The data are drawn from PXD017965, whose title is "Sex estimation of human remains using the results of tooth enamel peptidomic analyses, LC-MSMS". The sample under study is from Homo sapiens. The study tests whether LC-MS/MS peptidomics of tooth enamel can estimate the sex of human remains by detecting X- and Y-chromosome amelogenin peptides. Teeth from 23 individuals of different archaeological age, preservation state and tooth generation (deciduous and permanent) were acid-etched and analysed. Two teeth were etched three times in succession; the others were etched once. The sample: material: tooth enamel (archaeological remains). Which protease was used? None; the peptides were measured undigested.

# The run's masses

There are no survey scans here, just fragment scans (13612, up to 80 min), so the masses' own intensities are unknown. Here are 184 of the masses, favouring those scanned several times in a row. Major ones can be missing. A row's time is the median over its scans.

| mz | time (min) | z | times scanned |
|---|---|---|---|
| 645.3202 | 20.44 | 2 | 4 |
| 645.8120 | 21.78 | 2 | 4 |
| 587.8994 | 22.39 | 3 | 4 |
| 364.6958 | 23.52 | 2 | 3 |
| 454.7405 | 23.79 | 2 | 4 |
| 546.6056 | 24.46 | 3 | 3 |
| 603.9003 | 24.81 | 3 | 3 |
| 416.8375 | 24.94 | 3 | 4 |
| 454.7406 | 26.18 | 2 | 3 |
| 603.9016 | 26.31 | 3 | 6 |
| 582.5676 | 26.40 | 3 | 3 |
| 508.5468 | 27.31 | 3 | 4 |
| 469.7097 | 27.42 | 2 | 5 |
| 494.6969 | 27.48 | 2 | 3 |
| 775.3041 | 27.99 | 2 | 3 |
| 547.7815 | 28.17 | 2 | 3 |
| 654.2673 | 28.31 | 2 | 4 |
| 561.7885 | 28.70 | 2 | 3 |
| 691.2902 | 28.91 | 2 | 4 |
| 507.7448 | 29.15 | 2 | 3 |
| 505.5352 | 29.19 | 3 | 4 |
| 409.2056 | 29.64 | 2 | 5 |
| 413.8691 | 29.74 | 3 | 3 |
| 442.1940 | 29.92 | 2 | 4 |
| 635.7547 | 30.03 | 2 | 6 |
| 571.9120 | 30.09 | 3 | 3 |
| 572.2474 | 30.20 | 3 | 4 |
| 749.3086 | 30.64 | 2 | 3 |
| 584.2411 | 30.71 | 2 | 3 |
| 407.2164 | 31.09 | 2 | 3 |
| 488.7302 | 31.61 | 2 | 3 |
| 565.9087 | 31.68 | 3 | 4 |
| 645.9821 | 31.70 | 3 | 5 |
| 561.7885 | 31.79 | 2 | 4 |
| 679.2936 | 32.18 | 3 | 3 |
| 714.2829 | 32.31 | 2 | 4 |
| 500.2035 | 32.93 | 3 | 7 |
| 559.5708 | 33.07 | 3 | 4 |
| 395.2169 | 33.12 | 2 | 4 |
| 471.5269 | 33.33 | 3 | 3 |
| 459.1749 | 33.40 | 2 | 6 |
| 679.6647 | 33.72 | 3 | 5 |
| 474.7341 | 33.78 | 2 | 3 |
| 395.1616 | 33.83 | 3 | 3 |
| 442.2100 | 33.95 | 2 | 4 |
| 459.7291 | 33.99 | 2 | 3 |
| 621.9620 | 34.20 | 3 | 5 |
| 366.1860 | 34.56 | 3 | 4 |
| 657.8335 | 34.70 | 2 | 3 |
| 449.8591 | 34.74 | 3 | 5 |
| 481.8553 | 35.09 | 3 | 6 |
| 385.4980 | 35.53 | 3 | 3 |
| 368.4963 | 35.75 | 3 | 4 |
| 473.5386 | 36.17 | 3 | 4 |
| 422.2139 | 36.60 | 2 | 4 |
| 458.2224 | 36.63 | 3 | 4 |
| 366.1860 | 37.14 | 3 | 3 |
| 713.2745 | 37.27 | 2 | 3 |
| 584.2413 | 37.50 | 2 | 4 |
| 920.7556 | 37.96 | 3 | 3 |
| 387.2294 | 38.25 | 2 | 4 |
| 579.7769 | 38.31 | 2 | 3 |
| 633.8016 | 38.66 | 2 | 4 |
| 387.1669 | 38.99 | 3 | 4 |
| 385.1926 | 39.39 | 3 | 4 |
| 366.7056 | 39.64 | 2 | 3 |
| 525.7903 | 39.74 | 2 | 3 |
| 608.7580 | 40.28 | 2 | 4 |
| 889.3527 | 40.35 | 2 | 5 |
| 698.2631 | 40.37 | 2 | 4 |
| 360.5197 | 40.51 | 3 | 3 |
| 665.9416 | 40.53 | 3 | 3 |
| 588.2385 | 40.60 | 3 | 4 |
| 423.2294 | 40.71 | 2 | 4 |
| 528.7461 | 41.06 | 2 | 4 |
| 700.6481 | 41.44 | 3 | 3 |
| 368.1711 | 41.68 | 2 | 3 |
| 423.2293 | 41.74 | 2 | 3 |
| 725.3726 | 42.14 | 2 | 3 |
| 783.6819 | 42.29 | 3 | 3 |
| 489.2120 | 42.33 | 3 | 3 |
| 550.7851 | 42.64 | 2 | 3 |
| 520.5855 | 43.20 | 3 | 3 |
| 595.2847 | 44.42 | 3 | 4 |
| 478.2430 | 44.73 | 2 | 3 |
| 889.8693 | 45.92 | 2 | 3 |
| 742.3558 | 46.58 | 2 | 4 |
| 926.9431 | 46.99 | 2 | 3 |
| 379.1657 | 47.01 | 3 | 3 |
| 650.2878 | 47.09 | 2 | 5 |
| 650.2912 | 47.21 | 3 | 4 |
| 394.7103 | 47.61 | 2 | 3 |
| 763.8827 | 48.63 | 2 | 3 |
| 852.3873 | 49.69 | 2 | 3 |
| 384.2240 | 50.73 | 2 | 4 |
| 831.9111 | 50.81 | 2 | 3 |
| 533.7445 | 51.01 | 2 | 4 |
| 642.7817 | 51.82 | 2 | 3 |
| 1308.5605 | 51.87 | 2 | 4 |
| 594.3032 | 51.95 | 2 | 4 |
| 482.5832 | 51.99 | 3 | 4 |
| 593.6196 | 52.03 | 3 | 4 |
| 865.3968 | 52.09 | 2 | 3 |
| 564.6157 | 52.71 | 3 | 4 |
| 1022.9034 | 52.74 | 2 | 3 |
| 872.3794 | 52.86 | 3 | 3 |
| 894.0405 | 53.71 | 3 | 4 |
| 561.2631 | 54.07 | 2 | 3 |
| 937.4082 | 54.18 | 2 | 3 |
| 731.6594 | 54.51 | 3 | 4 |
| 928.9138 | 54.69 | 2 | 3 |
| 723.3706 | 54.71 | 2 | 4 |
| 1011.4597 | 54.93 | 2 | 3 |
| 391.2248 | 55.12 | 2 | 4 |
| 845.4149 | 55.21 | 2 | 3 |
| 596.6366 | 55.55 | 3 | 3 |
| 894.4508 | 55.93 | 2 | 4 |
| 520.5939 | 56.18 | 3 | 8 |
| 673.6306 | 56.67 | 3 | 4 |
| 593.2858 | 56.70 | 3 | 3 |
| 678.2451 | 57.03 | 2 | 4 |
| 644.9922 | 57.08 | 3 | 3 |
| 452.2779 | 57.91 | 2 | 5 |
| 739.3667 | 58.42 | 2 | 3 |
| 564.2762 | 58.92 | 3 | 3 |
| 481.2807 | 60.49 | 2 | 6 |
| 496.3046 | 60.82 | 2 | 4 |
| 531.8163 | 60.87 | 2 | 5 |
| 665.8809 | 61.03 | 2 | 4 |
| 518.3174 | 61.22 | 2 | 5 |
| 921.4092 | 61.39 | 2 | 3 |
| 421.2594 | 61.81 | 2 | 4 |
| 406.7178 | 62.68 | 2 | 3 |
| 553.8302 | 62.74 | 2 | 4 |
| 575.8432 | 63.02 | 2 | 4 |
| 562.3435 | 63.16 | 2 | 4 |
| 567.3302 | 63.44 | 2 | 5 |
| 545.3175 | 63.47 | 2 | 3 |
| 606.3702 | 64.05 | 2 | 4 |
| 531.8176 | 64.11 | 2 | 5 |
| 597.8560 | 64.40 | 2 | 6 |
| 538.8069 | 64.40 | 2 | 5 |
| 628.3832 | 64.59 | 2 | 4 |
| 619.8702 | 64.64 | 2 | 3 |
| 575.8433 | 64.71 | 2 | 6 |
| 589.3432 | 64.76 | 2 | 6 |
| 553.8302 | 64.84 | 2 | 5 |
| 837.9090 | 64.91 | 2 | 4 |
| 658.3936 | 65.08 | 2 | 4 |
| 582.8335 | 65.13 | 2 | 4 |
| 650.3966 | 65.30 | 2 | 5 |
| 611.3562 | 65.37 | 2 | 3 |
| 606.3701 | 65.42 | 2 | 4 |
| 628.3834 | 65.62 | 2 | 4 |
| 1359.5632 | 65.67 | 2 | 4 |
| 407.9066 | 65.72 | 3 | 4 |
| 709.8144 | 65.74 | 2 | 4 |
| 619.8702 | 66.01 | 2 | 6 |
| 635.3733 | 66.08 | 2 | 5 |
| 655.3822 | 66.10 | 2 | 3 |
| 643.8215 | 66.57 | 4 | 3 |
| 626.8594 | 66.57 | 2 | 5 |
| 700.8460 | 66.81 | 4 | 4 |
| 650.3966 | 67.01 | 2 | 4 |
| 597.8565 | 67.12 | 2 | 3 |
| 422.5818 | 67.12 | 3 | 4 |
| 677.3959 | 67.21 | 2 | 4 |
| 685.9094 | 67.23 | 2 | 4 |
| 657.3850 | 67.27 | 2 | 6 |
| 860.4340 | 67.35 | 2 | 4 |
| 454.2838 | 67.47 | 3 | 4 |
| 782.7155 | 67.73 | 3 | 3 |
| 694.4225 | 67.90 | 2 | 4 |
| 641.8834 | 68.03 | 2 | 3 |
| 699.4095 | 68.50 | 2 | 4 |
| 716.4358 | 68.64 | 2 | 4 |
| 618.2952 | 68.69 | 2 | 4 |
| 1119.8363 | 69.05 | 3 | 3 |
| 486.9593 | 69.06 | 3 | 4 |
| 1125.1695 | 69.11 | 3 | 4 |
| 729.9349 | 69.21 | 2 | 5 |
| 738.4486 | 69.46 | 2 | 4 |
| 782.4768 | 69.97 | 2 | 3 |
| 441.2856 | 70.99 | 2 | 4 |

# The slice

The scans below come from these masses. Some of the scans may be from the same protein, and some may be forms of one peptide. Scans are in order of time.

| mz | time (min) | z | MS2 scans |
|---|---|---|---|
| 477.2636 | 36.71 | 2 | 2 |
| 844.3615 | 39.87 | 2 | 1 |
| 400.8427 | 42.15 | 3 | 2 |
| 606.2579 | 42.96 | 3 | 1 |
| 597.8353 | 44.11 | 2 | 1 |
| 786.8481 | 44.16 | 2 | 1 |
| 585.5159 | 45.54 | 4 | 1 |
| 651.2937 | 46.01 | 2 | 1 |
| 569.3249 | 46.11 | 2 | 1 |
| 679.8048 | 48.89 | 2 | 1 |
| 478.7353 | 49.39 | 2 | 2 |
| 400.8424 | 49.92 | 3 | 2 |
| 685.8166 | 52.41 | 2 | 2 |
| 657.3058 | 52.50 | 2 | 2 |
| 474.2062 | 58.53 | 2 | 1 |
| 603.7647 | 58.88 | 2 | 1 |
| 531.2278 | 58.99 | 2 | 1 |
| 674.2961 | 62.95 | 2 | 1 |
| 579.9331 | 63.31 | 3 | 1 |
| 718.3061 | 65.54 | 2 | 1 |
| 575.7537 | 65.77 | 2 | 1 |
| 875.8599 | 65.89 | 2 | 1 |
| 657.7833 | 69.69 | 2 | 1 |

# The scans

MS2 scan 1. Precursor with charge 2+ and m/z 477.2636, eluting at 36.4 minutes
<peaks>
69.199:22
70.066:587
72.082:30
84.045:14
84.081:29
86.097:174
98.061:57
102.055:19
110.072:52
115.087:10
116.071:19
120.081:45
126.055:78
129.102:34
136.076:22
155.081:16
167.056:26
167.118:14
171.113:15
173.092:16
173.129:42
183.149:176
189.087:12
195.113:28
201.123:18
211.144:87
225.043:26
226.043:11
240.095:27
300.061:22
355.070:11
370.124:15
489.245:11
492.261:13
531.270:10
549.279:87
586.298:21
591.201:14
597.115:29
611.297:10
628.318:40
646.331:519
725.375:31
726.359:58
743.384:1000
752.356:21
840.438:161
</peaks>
Ion assignments: y1 116.071, y4 492.261, y5 549.279, y6 646.331, y7 743.384, y8 840.438, b2 211.144, y1-H2O 98.061, y7-NH3 726.359, a2 183.149, internal PG 155.081, internal PP-CO 167.118, internal PP 195.113, internal PGYGR 531.270, internal PPGYGR 628.318, imm P 70.066, imm L/I 86.097, imm Y 136.076
Proposed peptides:
1) LPPPGYGRP [98%]

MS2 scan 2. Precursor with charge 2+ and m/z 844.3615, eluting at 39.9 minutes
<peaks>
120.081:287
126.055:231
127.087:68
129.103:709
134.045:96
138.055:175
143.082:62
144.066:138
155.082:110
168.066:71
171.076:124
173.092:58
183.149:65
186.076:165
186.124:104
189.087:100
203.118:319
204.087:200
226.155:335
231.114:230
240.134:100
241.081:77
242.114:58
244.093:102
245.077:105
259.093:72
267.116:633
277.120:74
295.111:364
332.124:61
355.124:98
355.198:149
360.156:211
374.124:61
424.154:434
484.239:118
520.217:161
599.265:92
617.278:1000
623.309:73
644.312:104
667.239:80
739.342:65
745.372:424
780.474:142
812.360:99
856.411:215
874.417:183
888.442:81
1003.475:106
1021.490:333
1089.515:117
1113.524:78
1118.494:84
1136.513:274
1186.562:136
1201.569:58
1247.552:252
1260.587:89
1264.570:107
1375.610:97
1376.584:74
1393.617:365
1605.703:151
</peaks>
Ion assignments: y1 134.045, y5 617.278, y6 745.372, y7 874.417, y8 1021.490, y9 1136.513, y10 1264.570, y11 1393.617, b2 295.111, b3 424.154, b5 667.239, y2-H2O 245.077, y3-H2O 374.124, y5-H2O 599.265, y7-H2O 856.411, y8-H2O 1003.475, y9-H2O 1118.494, y10-NH3 1247.552, y11-H2O 1375.610, y11-NH3 1376.584, b2-CH4SO 231.114, b3-CH4SO 360.156, a2 267.116, prec-CH4SO++ 812.360, internal KP 226.155, internal EE-H2O 241.081, internal QD 244.093, internal EE 259.093, internal FE 277.120, internal EKP 355.198, internal PKEE 484.239, imm F 120.081
Proposed peptides:
1) M(+15.99)FEQDFEKPKEED [99%]

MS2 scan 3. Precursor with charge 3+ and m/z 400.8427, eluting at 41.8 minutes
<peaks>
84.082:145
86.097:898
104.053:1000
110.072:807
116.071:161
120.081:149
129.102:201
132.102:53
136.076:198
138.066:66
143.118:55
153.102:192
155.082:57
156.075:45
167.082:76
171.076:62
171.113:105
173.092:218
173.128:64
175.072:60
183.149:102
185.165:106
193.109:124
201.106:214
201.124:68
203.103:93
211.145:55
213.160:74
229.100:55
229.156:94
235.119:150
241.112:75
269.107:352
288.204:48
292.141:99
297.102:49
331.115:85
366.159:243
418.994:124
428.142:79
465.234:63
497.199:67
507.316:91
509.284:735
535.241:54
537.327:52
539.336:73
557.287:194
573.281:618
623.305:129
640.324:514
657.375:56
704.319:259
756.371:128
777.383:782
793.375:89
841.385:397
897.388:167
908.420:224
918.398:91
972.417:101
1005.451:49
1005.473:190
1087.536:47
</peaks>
Ion assignments: y2 173.092, y5 573.281, y6 704.319, y7 841.385, y8 972.417, y9++ 535.241, b2 229.100, b4 497.199, y2-H2O 155.082, y5-CH4SO 509.284, y6-CH4SO 640.324, y7-CH4SO 777.383, y8-CH4SO 908.420, y9-CH4SO 1005.473, a2 201.106, internal PMH 366.159, imm M 104.053, imm H 110.072
Proposed peptides:
1) MPMHMPRM(+15.99)PG [55%]
2) MPMHM(+15.99)PRMPG [40%]

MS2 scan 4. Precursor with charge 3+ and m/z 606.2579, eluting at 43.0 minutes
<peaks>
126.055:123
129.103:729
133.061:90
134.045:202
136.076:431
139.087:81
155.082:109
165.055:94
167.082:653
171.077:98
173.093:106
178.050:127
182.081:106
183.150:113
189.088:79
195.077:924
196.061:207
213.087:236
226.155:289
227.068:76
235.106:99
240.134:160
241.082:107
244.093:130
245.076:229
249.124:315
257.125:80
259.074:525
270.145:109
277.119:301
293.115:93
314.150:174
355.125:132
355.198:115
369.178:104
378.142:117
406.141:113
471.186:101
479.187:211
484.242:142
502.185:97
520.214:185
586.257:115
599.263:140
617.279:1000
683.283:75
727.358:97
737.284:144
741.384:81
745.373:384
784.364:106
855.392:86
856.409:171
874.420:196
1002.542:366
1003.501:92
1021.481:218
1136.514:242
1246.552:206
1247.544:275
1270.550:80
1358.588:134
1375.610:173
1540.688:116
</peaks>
Compared with scan 2, the neutral mass is about 129.04 Da heavier. Recurring here: scan 2's y1, y5, y6, y7, y8 and y9.
Ion assignments: y1 134.045, y5 617.279, y6 745.373, y7 874.420, y8 1021.481, y9 1136.514, y12 1540.688, y2-H2O 245.076, y5-H2O 599.263, y6-H2O 727.358, y7-H2O 856.409, y10-H2O 1246.552, y10-NH3 1247.544, y11-H2O 1375.610, b2-CH4SO 213.087, b2-H2O 259.074, b3-H2O 406.141, internal EKP 355.198, internal PKEE 484.242
Proposed peptides:
1) EM(+15.99)FEQDFEKPKEED [99%]

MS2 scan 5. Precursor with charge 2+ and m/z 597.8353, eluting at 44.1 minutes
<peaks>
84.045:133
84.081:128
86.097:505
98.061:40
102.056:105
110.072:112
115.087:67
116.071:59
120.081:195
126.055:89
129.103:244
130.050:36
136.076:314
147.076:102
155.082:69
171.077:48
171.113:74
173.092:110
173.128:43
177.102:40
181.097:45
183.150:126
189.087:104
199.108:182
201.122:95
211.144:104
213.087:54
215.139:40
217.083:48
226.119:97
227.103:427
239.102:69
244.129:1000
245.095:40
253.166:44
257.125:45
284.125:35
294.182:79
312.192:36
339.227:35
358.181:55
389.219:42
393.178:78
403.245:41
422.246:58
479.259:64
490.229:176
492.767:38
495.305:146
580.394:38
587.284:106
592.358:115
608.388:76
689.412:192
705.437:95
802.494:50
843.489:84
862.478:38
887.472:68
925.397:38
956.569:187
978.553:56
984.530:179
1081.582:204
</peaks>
Ion assignments: y2 239.102, y4 393.178, y5 490.229, y6 587.284, y9 984.530, y9++ 492.767, y10 1081.582, b2 211.144, b4 495.305, b5 608.388, b6 705.437, b7 802.494, b9 956.569, a2 183.150, a5 580.394, internal PQRLP 592.358, internal PQRLPP 689.412, imm Q-NH3 84.045, imm L/I 86.097, imm Y 136.076
Proposed peptides:
1) IPQRLPPPGYG [99%]

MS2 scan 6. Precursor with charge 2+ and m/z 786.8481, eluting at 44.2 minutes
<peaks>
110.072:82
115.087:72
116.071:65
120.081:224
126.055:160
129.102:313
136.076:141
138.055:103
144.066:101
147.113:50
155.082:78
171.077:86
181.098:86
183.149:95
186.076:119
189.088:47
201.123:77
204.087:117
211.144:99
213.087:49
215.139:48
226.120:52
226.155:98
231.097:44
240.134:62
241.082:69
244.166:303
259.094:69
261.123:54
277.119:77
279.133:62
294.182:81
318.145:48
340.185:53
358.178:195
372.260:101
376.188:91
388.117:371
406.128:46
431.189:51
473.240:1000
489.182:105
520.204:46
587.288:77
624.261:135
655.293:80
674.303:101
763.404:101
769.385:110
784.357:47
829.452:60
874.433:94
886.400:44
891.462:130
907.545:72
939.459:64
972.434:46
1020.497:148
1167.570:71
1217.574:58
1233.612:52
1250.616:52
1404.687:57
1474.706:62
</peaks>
Ion assignments: y1 147.113, y2 244.166, y3 372.260, y6 763.404, y7 891.462, y8 1020.497, y9 1167.570, b2 259.094, b3 406.128, y1-H2O 129.102, y2-H2O 226.155, y7-NH3 874.433, b2-H2O 241.082, b3-H2O 388.117, a2 231.097, internal FEQD 520.204, imm F 120.081
Proposed peptides:
1) EEM(+15.99)FEQDFEKPK [99%]

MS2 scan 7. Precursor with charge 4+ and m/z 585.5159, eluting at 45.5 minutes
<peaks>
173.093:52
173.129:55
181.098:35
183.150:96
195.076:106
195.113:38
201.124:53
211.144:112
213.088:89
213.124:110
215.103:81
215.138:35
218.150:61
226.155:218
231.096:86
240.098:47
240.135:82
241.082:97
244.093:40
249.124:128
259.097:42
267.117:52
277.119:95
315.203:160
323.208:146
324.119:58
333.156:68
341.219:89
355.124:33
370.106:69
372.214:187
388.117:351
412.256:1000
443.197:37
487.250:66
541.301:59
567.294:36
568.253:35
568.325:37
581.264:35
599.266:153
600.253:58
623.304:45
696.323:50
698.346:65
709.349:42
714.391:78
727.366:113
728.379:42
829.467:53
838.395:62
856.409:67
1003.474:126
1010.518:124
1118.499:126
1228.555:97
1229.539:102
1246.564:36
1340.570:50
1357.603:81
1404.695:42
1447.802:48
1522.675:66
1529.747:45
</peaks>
Ion assignments: y2 218.150, y3 315.203, y4 412.256, y9 1010.518, y13 1529.747, y2-NH3 201.124, b2-H2O 241.082, b3-H2O 388.117, a2 231.096, prec-NH3++++ 581.264, internal PPK 323.208, internal PKEED 599.266, internal PKEEDP 696.323
Proposed peptides:
1) EEM(+15.99)FEQDFEKPKEEDPPKA [90%]

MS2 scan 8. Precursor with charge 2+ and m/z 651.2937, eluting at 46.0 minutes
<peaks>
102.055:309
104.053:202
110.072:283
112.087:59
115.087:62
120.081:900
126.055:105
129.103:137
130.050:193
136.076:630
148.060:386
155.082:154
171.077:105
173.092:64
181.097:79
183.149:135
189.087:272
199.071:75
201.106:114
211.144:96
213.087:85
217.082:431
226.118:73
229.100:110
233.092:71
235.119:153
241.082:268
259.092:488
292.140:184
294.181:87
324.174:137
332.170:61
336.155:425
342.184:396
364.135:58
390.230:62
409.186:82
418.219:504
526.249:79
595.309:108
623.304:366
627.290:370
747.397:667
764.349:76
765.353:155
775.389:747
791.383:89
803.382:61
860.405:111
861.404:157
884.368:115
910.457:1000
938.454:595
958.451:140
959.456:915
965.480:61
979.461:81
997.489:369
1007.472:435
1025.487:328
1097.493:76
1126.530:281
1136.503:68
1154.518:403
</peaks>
Ion assignments: y1 148.060, y3 364.135, y7 884.368, y9 1097.493, b4 418.219, b7 775.389, b8 938.454, b9 1025.487, b10 1154.518, y1-H2O 130.050, y2-H2O 259.092, b9-H2O 1007.472, a7 747.397, a8 910.457, a9 997.489, a10 1126.530, imm E 102.055, imm R-NH3 112.087, imm F 120.081, imm Y 136.076
Proposed peptides:
1) FGGRPPYYSEE [99%]

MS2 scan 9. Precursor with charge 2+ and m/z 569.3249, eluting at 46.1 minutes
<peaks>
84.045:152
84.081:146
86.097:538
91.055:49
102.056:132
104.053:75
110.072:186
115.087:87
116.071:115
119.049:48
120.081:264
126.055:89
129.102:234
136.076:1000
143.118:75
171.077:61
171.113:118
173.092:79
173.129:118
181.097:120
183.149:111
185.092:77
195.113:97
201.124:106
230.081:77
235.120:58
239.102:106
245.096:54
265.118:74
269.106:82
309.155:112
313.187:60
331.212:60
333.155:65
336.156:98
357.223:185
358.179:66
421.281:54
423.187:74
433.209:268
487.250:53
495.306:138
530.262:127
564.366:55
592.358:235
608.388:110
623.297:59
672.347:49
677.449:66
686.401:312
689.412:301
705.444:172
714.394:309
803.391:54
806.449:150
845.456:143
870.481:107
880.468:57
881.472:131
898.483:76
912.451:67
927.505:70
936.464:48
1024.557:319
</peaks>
Compared with scan 5, the neutral mass is about 57.02 Da lighter. Shared peaks include scan 5's b4, b5 and b6. Moved by the same mass: that scan's y4 to 336.156 (y3 here), y5 to 433.209 (y4 here), y6 to 530.262 (y5 here), y9 to 927.505 (y8 here), y10 to 1024.557 (y9 here).
Ion assignments: y2 239.102, y3 336.156, y4 433.209, y5 530.262, y8 927.505, y9 1024.557, b4 495.306, b5 608.388, b6 705.444, a2 183.149, a6 677.449, internal PQRLP 592.358, internal PQRLPP 689.412, imm Q-NH3 84.045, imm L/I 86.097, imm Y 136.076
Proposed peptides:
1) IPQRLPPPGY [99%]

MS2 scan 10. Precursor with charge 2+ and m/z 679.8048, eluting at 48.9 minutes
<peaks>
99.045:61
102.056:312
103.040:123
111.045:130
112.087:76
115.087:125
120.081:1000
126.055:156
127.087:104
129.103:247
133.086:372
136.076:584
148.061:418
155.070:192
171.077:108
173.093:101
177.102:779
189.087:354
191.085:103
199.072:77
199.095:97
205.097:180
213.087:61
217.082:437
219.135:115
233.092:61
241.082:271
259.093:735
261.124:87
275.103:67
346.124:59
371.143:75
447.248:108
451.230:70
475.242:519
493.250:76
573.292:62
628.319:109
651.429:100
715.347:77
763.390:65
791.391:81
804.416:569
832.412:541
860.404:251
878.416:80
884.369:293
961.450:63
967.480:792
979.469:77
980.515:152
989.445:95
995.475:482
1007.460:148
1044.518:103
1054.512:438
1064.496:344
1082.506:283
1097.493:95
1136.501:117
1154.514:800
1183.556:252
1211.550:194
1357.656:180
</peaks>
Against scan 8, this peptide measures about 57.02 Da heavier. Shared peaks include scan 8's y1, y7 and y9. Moved by the same mass: scan 8's b4 to 475.242 (b5 here), b7 to 832.412 (b8 here), b8 to 995.475 (b9 here), b9 to 1082.506 (b10 here), b10 to 1211.550 (b11 here).
Ion assignments: y1 148.061, y7 884.369, y9 1097.493, y10 1154.514, b2 205.097, b5 475.242, b8 832.412, b9 995.475, b10 1082.506, b11 1211.550, y2-H2O 259.093, y3-H2O 346.124, y10-H2O 1136.501, b10-H2O 1064.496, a2 177.102, a5 447.248, a8 804.416, a9 967.480, a10 1054.512, a11 1183.556, internal SE-CO 189.087, internal SE-H2O 199.072, internal SE 217.082, internal PY 261.124, imm E 102.056, imm R-NH3 112.087, imm F 120.081, imm Y 136.076
Proposed peptides:
1) GFGGRPPYYSEE [99%]

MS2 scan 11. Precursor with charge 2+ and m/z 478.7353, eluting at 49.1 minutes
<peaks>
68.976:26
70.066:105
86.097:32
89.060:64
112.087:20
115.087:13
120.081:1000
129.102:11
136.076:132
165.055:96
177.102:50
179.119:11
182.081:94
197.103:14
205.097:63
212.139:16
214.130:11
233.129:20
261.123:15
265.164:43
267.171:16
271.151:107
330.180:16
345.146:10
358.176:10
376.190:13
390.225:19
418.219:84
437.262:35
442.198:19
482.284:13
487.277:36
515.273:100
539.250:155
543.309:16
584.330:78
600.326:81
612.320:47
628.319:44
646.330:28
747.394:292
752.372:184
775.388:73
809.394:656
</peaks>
Compared with scan 8, the neutral mass is about 345.12 Da lighter. Shared peaks include that scan's b4 and b7. Moved by the same mass: that scan's y7 to 539.250 (y4 here), y9 to 752.372 (y6 here).
Ion assignments: y1 182.081, y2 345.146, y3 442.198, y4 539.250, y6 752.372, y7 809.394, b2 205.097, b4 418.219, b5 515.273, b6 612.320, b7 775.388, a2 177.102, a4 390.225, a5 487.277, a6 584.330, a7 747.394, internal GR 214.130, internal PY-CO 233.129, internal PY 261.123, internal GGR 271.151, internal PPY 358.176, imm P 70.066, imm R-NH3 112.087, imm F 120.081, imm Y 136.076
Proposed peptides:
1) FGGRPPYY [99%]

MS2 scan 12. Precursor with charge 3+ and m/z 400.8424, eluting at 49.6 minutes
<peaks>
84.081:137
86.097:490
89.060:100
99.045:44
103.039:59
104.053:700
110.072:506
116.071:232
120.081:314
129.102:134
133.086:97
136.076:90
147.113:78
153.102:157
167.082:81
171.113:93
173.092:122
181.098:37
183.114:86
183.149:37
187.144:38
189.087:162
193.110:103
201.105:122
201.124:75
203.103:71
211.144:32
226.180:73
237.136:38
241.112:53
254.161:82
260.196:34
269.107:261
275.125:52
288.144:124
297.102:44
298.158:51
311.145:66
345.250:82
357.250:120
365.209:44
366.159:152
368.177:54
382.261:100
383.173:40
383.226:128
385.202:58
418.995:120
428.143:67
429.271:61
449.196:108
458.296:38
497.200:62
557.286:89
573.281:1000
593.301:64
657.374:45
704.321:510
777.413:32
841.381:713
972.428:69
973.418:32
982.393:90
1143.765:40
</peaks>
Ion assignments: y2 173.092, y5 573.281, y6 704.321, y7 841.381, y8 972.428, b4 497.200, a2 201.105, internal MH-CO 241.112, internal PR 254.161, internal MH 269.107, internal PMH 366.159, internal MPR 385.202, imm M 104.053, imm H 110.072
Proposed peptides:
1) MPMHMPRM(+15.99)PG [85%]
2) MPMHM(+15.99)PRMPG [10%]

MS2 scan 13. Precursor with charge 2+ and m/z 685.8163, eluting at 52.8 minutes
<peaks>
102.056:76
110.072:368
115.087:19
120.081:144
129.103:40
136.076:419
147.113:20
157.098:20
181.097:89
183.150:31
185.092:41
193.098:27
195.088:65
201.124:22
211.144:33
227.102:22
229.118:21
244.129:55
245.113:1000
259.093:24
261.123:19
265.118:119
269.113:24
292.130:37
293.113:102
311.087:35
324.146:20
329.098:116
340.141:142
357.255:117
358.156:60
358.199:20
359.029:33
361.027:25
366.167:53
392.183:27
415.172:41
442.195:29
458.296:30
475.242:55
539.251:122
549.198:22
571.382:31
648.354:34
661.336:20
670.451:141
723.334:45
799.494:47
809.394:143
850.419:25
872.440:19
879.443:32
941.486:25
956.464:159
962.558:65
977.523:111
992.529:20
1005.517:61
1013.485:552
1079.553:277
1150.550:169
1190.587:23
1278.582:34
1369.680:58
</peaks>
Compared with scan 11, this peptide measures about 414.16 Da heavier. The peaks in common include scan 11's y3, y4 and y7.
Ion assignments: y3 442.195, y4 539.251, y7 809.394, y8 956.464, y9 1013.485, y10 1150.550, b3 358.156, b4 415.172, b3-H2O 340.141, a2 193.098, internal HG 195.088, internal PY 261.123, imm H 110.072, imm F 120.081, imm Y 136.076
Proposed peptides:
1) GYHGFGGRPPYY [99%]

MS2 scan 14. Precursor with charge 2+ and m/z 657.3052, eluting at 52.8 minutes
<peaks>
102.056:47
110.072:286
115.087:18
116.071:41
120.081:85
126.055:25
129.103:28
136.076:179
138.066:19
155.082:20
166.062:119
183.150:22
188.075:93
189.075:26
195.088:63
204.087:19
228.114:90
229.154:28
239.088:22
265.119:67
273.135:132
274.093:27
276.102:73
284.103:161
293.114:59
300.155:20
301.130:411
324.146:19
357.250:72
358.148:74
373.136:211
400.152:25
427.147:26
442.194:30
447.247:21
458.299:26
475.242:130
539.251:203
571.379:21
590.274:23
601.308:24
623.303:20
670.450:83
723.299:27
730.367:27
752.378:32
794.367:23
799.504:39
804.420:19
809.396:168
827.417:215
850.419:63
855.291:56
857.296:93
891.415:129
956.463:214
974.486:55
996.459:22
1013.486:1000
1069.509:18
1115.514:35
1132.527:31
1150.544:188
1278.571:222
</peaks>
Compared with scan 13, this peptide measures about 57.02 Da lighter. The peaks in common include scan 13's y3, y4, y7, y8, y9 and y10. Moved by the same mass: scan 13's b3 to 301.130 (b2 here), b4 to 358.148 (b3 here).
Ion assignments: y3 442.194, y4 539.251, y6 752.378, y7 809.396, y8 956.463, y9 1013.486, y10 1150.544, b2 301.130, b3 358.148, b10 1132.527, y9-NH3 996.459, b10-NH3 1115.514, a2 273.135, internal HG 195.088, imm H 110.072, imm F 120.081, imm Y 136.076
Proposed peptides:
1) YHGFGGRPPYY [99%]

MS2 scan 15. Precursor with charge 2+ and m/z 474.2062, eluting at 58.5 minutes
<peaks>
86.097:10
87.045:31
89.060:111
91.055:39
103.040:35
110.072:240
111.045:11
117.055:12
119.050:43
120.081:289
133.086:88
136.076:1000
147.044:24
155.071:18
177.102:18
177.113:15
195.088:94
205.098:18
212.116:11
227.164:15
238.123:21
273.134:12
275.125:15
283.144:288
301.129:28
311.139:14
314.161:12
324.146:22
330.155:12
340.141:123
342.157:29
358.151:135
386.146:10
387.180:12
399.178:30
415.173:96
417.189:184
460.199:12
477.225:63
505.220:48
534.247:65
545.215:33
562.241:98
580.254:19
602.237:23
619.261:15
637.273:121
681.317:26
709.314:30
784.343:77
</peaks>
Ion assignments: y4 417.189, y5 580.254, y6 637.273, y7 784.343, b2 311.139, y2-H2O 205.098, y4-H2O 399.178, a2 283.144, internal HG 195.088, internal YH-CO 273.134, internal YH 301.129, internal HGF 342.157, internal GYH 358.151, internal GYHG 415.173, internal FGYH 505.220, imm H 110.072, imm F 120.081, imm Y 136.076
Proposed peptides:
1) YFGYHGFG [99%]

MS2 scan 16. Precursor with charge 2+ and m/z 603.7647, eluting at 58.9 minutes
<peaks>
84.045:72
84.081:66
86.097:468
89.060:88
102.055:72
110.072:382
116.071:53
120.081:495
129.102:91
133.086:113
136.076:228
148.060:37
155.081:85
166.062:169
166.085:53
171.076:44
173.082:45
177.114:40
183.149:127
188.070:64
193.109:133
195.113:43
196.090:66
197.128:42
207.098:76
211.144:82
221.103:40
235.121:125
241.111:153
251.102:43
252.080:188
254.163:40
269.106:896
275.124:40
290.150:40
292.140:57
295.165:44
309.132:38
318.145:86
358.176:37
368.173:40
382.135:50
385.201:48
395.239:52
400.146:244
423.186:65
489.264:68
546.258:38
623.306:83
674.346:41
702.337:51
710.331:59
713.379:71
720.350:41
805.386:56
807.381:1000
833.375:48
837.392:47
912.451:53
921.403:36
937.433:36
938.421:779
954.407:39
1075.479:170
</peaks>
Ion assignments: y6 710.331, y7 807.381, y8 938.421, y9 1075.479, b2 269.106, b3 400.146, b8 954.407, b3-H2O 382.135, b5-H2O++ 318.145, a2 241.111, internal PG 155.081, internal PR 254.163, internal MPR 385.201, internal PRM(+15.99)PGF 702.337, imm H 110.072, imm F 120.081
Proposed peptides:
1) MHMPRM(+15.99)PGFS [90%]
2) MHMPRMP(+15.99)GFS [5%]

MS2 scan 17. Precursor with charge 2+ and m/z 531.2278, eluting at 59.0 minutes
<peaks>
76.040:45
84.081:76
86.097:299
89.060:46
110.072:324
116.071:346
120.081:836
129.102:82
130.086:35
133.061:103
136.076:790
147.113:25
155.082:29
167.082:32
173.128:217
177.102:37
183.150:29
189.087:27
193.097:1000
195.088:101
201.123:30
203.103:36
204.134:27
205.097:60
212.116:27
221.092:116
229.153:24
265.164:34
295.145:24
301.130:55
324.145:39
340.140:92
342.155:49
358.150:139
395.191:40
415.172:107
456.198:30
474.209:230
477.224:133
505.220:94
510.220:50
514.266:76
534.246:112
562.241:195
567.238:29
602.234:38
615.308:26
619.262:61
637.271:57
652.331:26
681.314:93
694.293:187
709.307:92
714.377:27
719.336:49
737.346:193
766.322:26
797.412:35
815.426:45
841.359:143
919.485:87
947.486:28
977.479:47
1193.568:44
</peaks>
Ion assignments: y1 76.040, y2 133.061, y5 474.209, y6 637.271, y7 694.293, y8 841.359, b2 221.092, b8-H2O++ 456.198, a2 193.097, internal FG-CO 177.102, internal HG 195.088, internal FG 205.097, internal YH 301.130, internal HGF 342.155, internal GYH 358.150, internal GYHG 415.172, internal FGYH 505.220, imm H 110.072, imm F 120.081, imm Y 136.076
Proposed peptides:
1) GYFGYHGFGG [98%]

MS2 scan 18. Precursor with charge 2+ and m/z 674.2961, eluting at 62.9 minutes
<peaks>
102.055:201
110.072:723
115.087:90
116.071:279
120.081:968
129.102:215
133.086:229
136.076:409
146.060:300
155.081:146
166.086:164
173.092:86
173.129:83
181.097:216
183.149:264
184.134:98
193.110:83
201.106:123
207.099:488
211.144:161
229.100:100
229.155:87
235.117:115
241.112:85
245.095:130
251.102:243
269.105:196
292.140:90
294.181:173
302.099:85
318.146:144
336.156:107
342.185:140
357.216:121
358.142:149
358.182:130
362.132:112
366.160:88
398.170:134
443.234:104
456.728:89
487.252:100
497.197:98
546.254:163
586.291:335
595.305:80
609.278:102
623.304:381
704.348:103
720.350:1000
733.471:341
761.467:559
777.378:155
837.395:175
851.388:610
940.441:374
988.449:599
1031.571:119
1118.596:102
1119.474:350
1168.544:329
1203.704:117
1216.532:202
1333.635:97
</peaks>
Against scan 12, this peptide measures about 147.07 Da heavier. Recurring here: that scan's b4. Moved by the same mass: that scan's y5 to 720.350 (y6 here), y6 to 851.388 (y7 here), y7 to 988.449 (y8 here).
Ion assignments: y1 166.086, y5 623.304, y6 720.350, y7 851.388, y8 988.449, y9 1119.474, y10 1216.532, b2 229.100, b4 497.197, a2 201.106, internal PMH 366.160, imm H 110.072, imm F 120.081
Proposed peptides:
1) MPMHMPRM(+15.99)PGF [85%]
2) MPMHMPRMP(+15.99)GF [10%]

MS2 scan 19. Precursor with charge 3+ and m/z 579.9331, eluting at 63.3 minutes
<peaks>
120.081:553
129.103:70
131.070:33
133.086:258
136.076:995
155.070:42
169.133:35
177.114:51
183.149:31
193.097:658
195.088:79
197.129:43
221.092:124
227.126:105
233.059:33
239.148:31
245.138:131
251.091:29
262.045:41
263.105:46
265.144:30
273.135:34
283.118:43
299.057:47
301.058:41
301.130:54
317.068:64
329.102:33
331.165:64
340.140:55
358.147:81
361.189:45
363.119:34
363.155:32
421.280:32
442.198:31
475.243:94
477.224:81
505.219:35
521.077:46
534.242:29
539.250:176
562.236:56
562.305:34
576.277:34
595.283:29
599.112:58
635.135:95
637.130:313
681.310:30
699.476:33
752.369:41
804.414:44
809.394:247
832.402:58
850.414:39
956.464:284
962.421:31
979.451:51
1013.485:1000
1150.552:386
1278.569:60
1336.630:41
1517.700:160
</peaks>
Compared with scan 13, the neutral mass is about 367.16 Da heavier. Shared peaks include scan 13's y3, y4, y7, y8, y9 and y10.
Ion assignments: y3 442.198, y4 539.250, y6 752.369, y7 809.394, y8 956.464, y9 1013.485, y10 1150.552, y13 1517.700, b2 221.092, b6++ 363.155, a2 193.097, internal HG 195.088, internal YH-CO 273.135, internal YH 301.130, internal FGYH 505.219, imm F 120.081, imm Y 136.076
Proposed peptides:
1) GYFGYHGFGGRPPYY [99%]

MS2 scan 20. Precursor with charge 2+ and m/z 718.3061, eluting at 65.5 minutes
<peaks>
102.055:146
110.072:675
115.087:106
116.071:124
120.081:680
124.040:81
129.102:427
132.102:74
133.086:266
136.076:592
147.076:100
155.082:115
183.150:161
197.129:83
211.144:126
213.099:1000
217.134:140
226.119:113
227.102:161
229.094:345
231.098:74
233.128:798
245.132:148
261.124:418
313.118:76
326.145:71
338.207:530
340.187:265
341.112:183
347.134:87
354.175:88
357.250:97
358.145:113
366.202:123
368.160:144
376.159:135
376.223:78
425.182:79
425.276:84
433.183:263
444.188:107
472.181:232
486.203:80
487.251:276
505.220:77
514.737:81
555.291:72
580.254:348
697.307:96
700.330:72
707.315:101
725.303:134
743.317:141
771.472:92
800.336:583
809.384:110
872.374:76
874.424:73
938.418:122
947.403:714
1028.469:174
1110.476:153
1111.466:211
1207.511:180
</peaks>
Ion assignments: y2 213.099, y3 376.159, y4 433.183, y5 580.254, y6 743.317, y7 800.336, y8 947.403, y9 1110.476, y10 1207.511, b3 229.094, b4 326.145, b5-NH3 472.181, internal PY-CO 233.128, internal PY 261.124, internal YFG 368.160, internal GYFG 425.182, internal FGYH 505.220, imm H 110.072, imm F 120.081, imm Y 136.076
Proposed peptides:
1) GGNPYFGYFGYHG [99%]

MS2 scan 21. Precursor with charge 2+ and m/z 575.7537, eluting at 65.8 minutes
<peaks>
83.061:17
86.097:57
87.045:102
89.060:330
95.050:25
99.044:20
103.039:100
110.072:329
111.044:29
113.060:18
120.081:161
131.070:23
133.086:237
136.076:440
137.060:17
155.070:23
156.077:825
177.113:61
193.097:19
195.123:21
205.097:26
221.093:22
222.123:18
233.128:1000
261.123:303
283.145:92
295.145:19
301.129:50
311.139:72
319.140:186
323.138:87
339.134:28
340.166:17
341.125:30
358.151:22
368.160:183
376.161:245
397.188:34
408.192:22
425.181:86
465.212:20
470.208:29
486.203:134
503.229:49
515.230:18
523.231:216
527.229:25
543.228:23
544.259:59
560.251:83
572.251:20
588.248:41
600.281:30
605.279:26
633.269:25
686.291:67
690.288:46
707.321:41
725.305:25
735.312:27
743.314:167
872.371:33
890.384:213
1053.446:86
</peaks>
Ion assignments: y1 156.077, y2 319.140, y3 376.161, y4 523.231, y5 686.291, y6 743.314, y7 890.384, y8 1053.446, y8++ 527.229, b2 261.123, b3 408.192, b4 465.212, y2-H2O 301.129, y3-H2O 358.151, a2 233.128, internal GY-CO 193.097, internal FG 205.097, internal GY 221.093, internal YF-CO 283.145, internal YF 311.139, internal YFG 368.160, internal GYFG 425.181, internal FGYF 515.230, imm H 110.072, imm F 120.081, imm Y 136.076
Proposed peptides:
1) PYFGYFGYH [99%]

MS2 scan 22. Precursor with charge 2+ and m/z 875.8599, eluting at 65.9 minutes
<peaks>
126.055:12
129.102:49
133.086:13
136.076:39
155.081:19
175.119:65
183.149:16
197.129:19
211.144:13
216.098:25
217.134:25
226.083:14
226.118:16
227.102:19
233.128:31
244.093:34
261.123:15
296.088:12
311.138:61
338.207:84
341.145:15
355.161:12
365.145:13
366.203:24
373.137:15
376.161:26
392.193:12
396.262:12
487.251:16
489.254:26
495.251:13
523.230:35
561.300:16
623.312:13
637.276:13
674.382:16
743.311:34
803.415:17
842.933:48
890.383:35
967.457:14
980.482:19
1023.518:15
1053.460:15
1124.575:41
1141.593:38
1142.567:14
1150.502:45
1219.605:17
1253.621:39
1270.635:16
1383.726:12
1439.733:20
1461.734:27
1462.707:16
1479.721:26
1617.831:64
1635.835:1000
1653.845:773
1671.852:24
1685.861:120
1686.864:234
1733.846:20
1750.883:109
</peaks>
Relative to scan 21, this peptide measures about 600.21 Da heavier. Shared peaks include scan 21's y3, y4, y6, y7 and y8.
Ion assignments: y3 376.161, y4 523.230, y6 743.311, y7 890.383, y8 1053.460, y9 1150.502, b2 244.093, b3 373.137, b2-H2O 226.083, a2 216.098, imm Y 136.076
Proposed peptides:
1) NEEGGNPYFGYFGYH [90%]

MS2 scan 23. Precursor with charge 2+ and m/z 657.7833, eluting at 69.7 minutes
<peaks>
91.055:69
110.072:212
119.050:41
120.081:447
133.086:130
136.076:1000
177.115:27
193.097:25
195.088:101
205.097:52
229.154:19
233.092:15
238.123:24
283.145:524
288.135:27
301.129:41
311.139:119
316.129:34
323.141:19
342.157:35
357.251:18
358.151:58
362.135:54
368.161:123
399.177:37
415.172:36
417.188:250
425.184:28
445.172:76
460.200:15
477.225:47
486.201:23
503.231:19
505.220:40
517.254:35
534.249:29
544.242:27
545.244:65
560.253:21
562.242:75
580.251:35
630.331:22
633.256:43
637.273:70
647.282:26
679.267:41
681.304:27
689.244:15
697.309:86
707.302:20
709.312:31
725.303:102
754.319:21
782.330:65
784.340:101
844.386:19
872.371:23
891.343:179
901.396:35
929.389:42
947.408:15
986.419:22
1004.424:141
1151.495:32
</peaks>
Against scan 15, this peptide measures about 367.15 Da heavier. The peaks in common include scan 15's b2, y4, y5, y6 and y7.
Ion assignments: y4 417.188, y5 580.251, y6 637.273, y7 784.340, y8 947.408, y9 1004.424, y10 1151.495, b2 311.139, b3 368.161, y2-H2O 205.097, y4-H2O 399.177, a2 283.145, internal HG 195.088, internal YH 301.129, internal HGF 342.157, internal GYH 358.151, internal GYHG 415.172, internal GYFG 425.184, internal FGYH 505.220, imm H 110.072, imm F 120.081, imm Y 136.076
Proposed peptides:
1) YFGYFGYHGFG [99%]

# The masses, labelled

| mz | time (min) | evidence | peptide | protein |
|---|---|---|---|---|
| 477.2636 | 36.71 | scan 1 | LPPPGYGRP | ENAM |
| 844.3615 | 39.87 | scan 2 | M(+15.99)FEQDFEKPKEED | ENAM |
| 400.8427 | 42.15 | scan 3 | MPMHMPRM(+15.99)PG (site uncertain) | ENAM |
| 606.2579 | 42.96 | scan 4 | EM(+15.99)FEQDFEKPKEED | ENAM |
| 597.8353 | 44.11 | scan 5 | IPQRLPPPGYG | ENAM |
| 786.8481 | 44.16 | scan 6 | EEM(+15.99)FEQDFEKPK | ENAM |
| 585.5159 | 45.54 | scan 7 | EEM(+15.99)FEQDFEKPKEEDPPKA | ENAM |
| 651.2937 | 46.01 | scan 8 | FGGRPPYYSEE | ENAM |
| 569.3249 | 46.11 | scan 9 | IPQRLPPPGY | ENAM |
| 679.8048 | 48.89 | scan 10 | GFGGRPPYYSEE | ENAM |
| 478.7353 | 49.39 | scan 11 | FGGRPPYY | ENAM |
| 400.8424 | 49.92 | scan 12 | MPMHMPRM(+15.99)PG (site uncertain) | ENAM |
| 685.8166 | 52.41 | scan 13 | GYHGFGGRPPYY | ENAM |
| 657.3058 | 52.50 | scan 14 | YHGFGGRPPYY | ENAM |
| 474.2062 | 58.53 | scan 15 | YFGYHGFG | ENAM |
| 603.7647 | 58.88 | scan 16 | MHMPRM(+15.99)PGFS (site uncertain) | ENAM |
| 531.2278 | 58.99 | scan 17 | GYFGYHGFGG | ENAM |
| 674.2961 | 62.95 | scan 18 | MPMHMPRM(+15.99)PGF (site uncertain) | ENAM |
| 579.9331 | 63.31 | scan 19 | GYFGYHGFGGRPPYY | ENAM |
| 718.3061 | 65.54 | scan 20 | GGNPYFGYFGYHG | ENAM |
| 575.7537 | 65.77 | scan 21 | PYFGYFGYH | ENAM |
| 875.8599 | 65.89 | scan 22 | NEEGGNPYFGYFGYH | ENAM |
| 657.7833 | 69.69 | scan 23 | YFGYFGYHGFG | ENAM |

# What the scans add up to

- Scans 1, 2, 3, 4, 5, 6, 7, 8, 9, 10, 11, 12, 13, 14, 15, 16, 17, 18, 19, 20, 21, 22 and 23: 22 peptides of Enamelin (ENAM, Q9NRM1). These scans cover residues 40-51, 176-188 and 192-235 of its 1142 residues.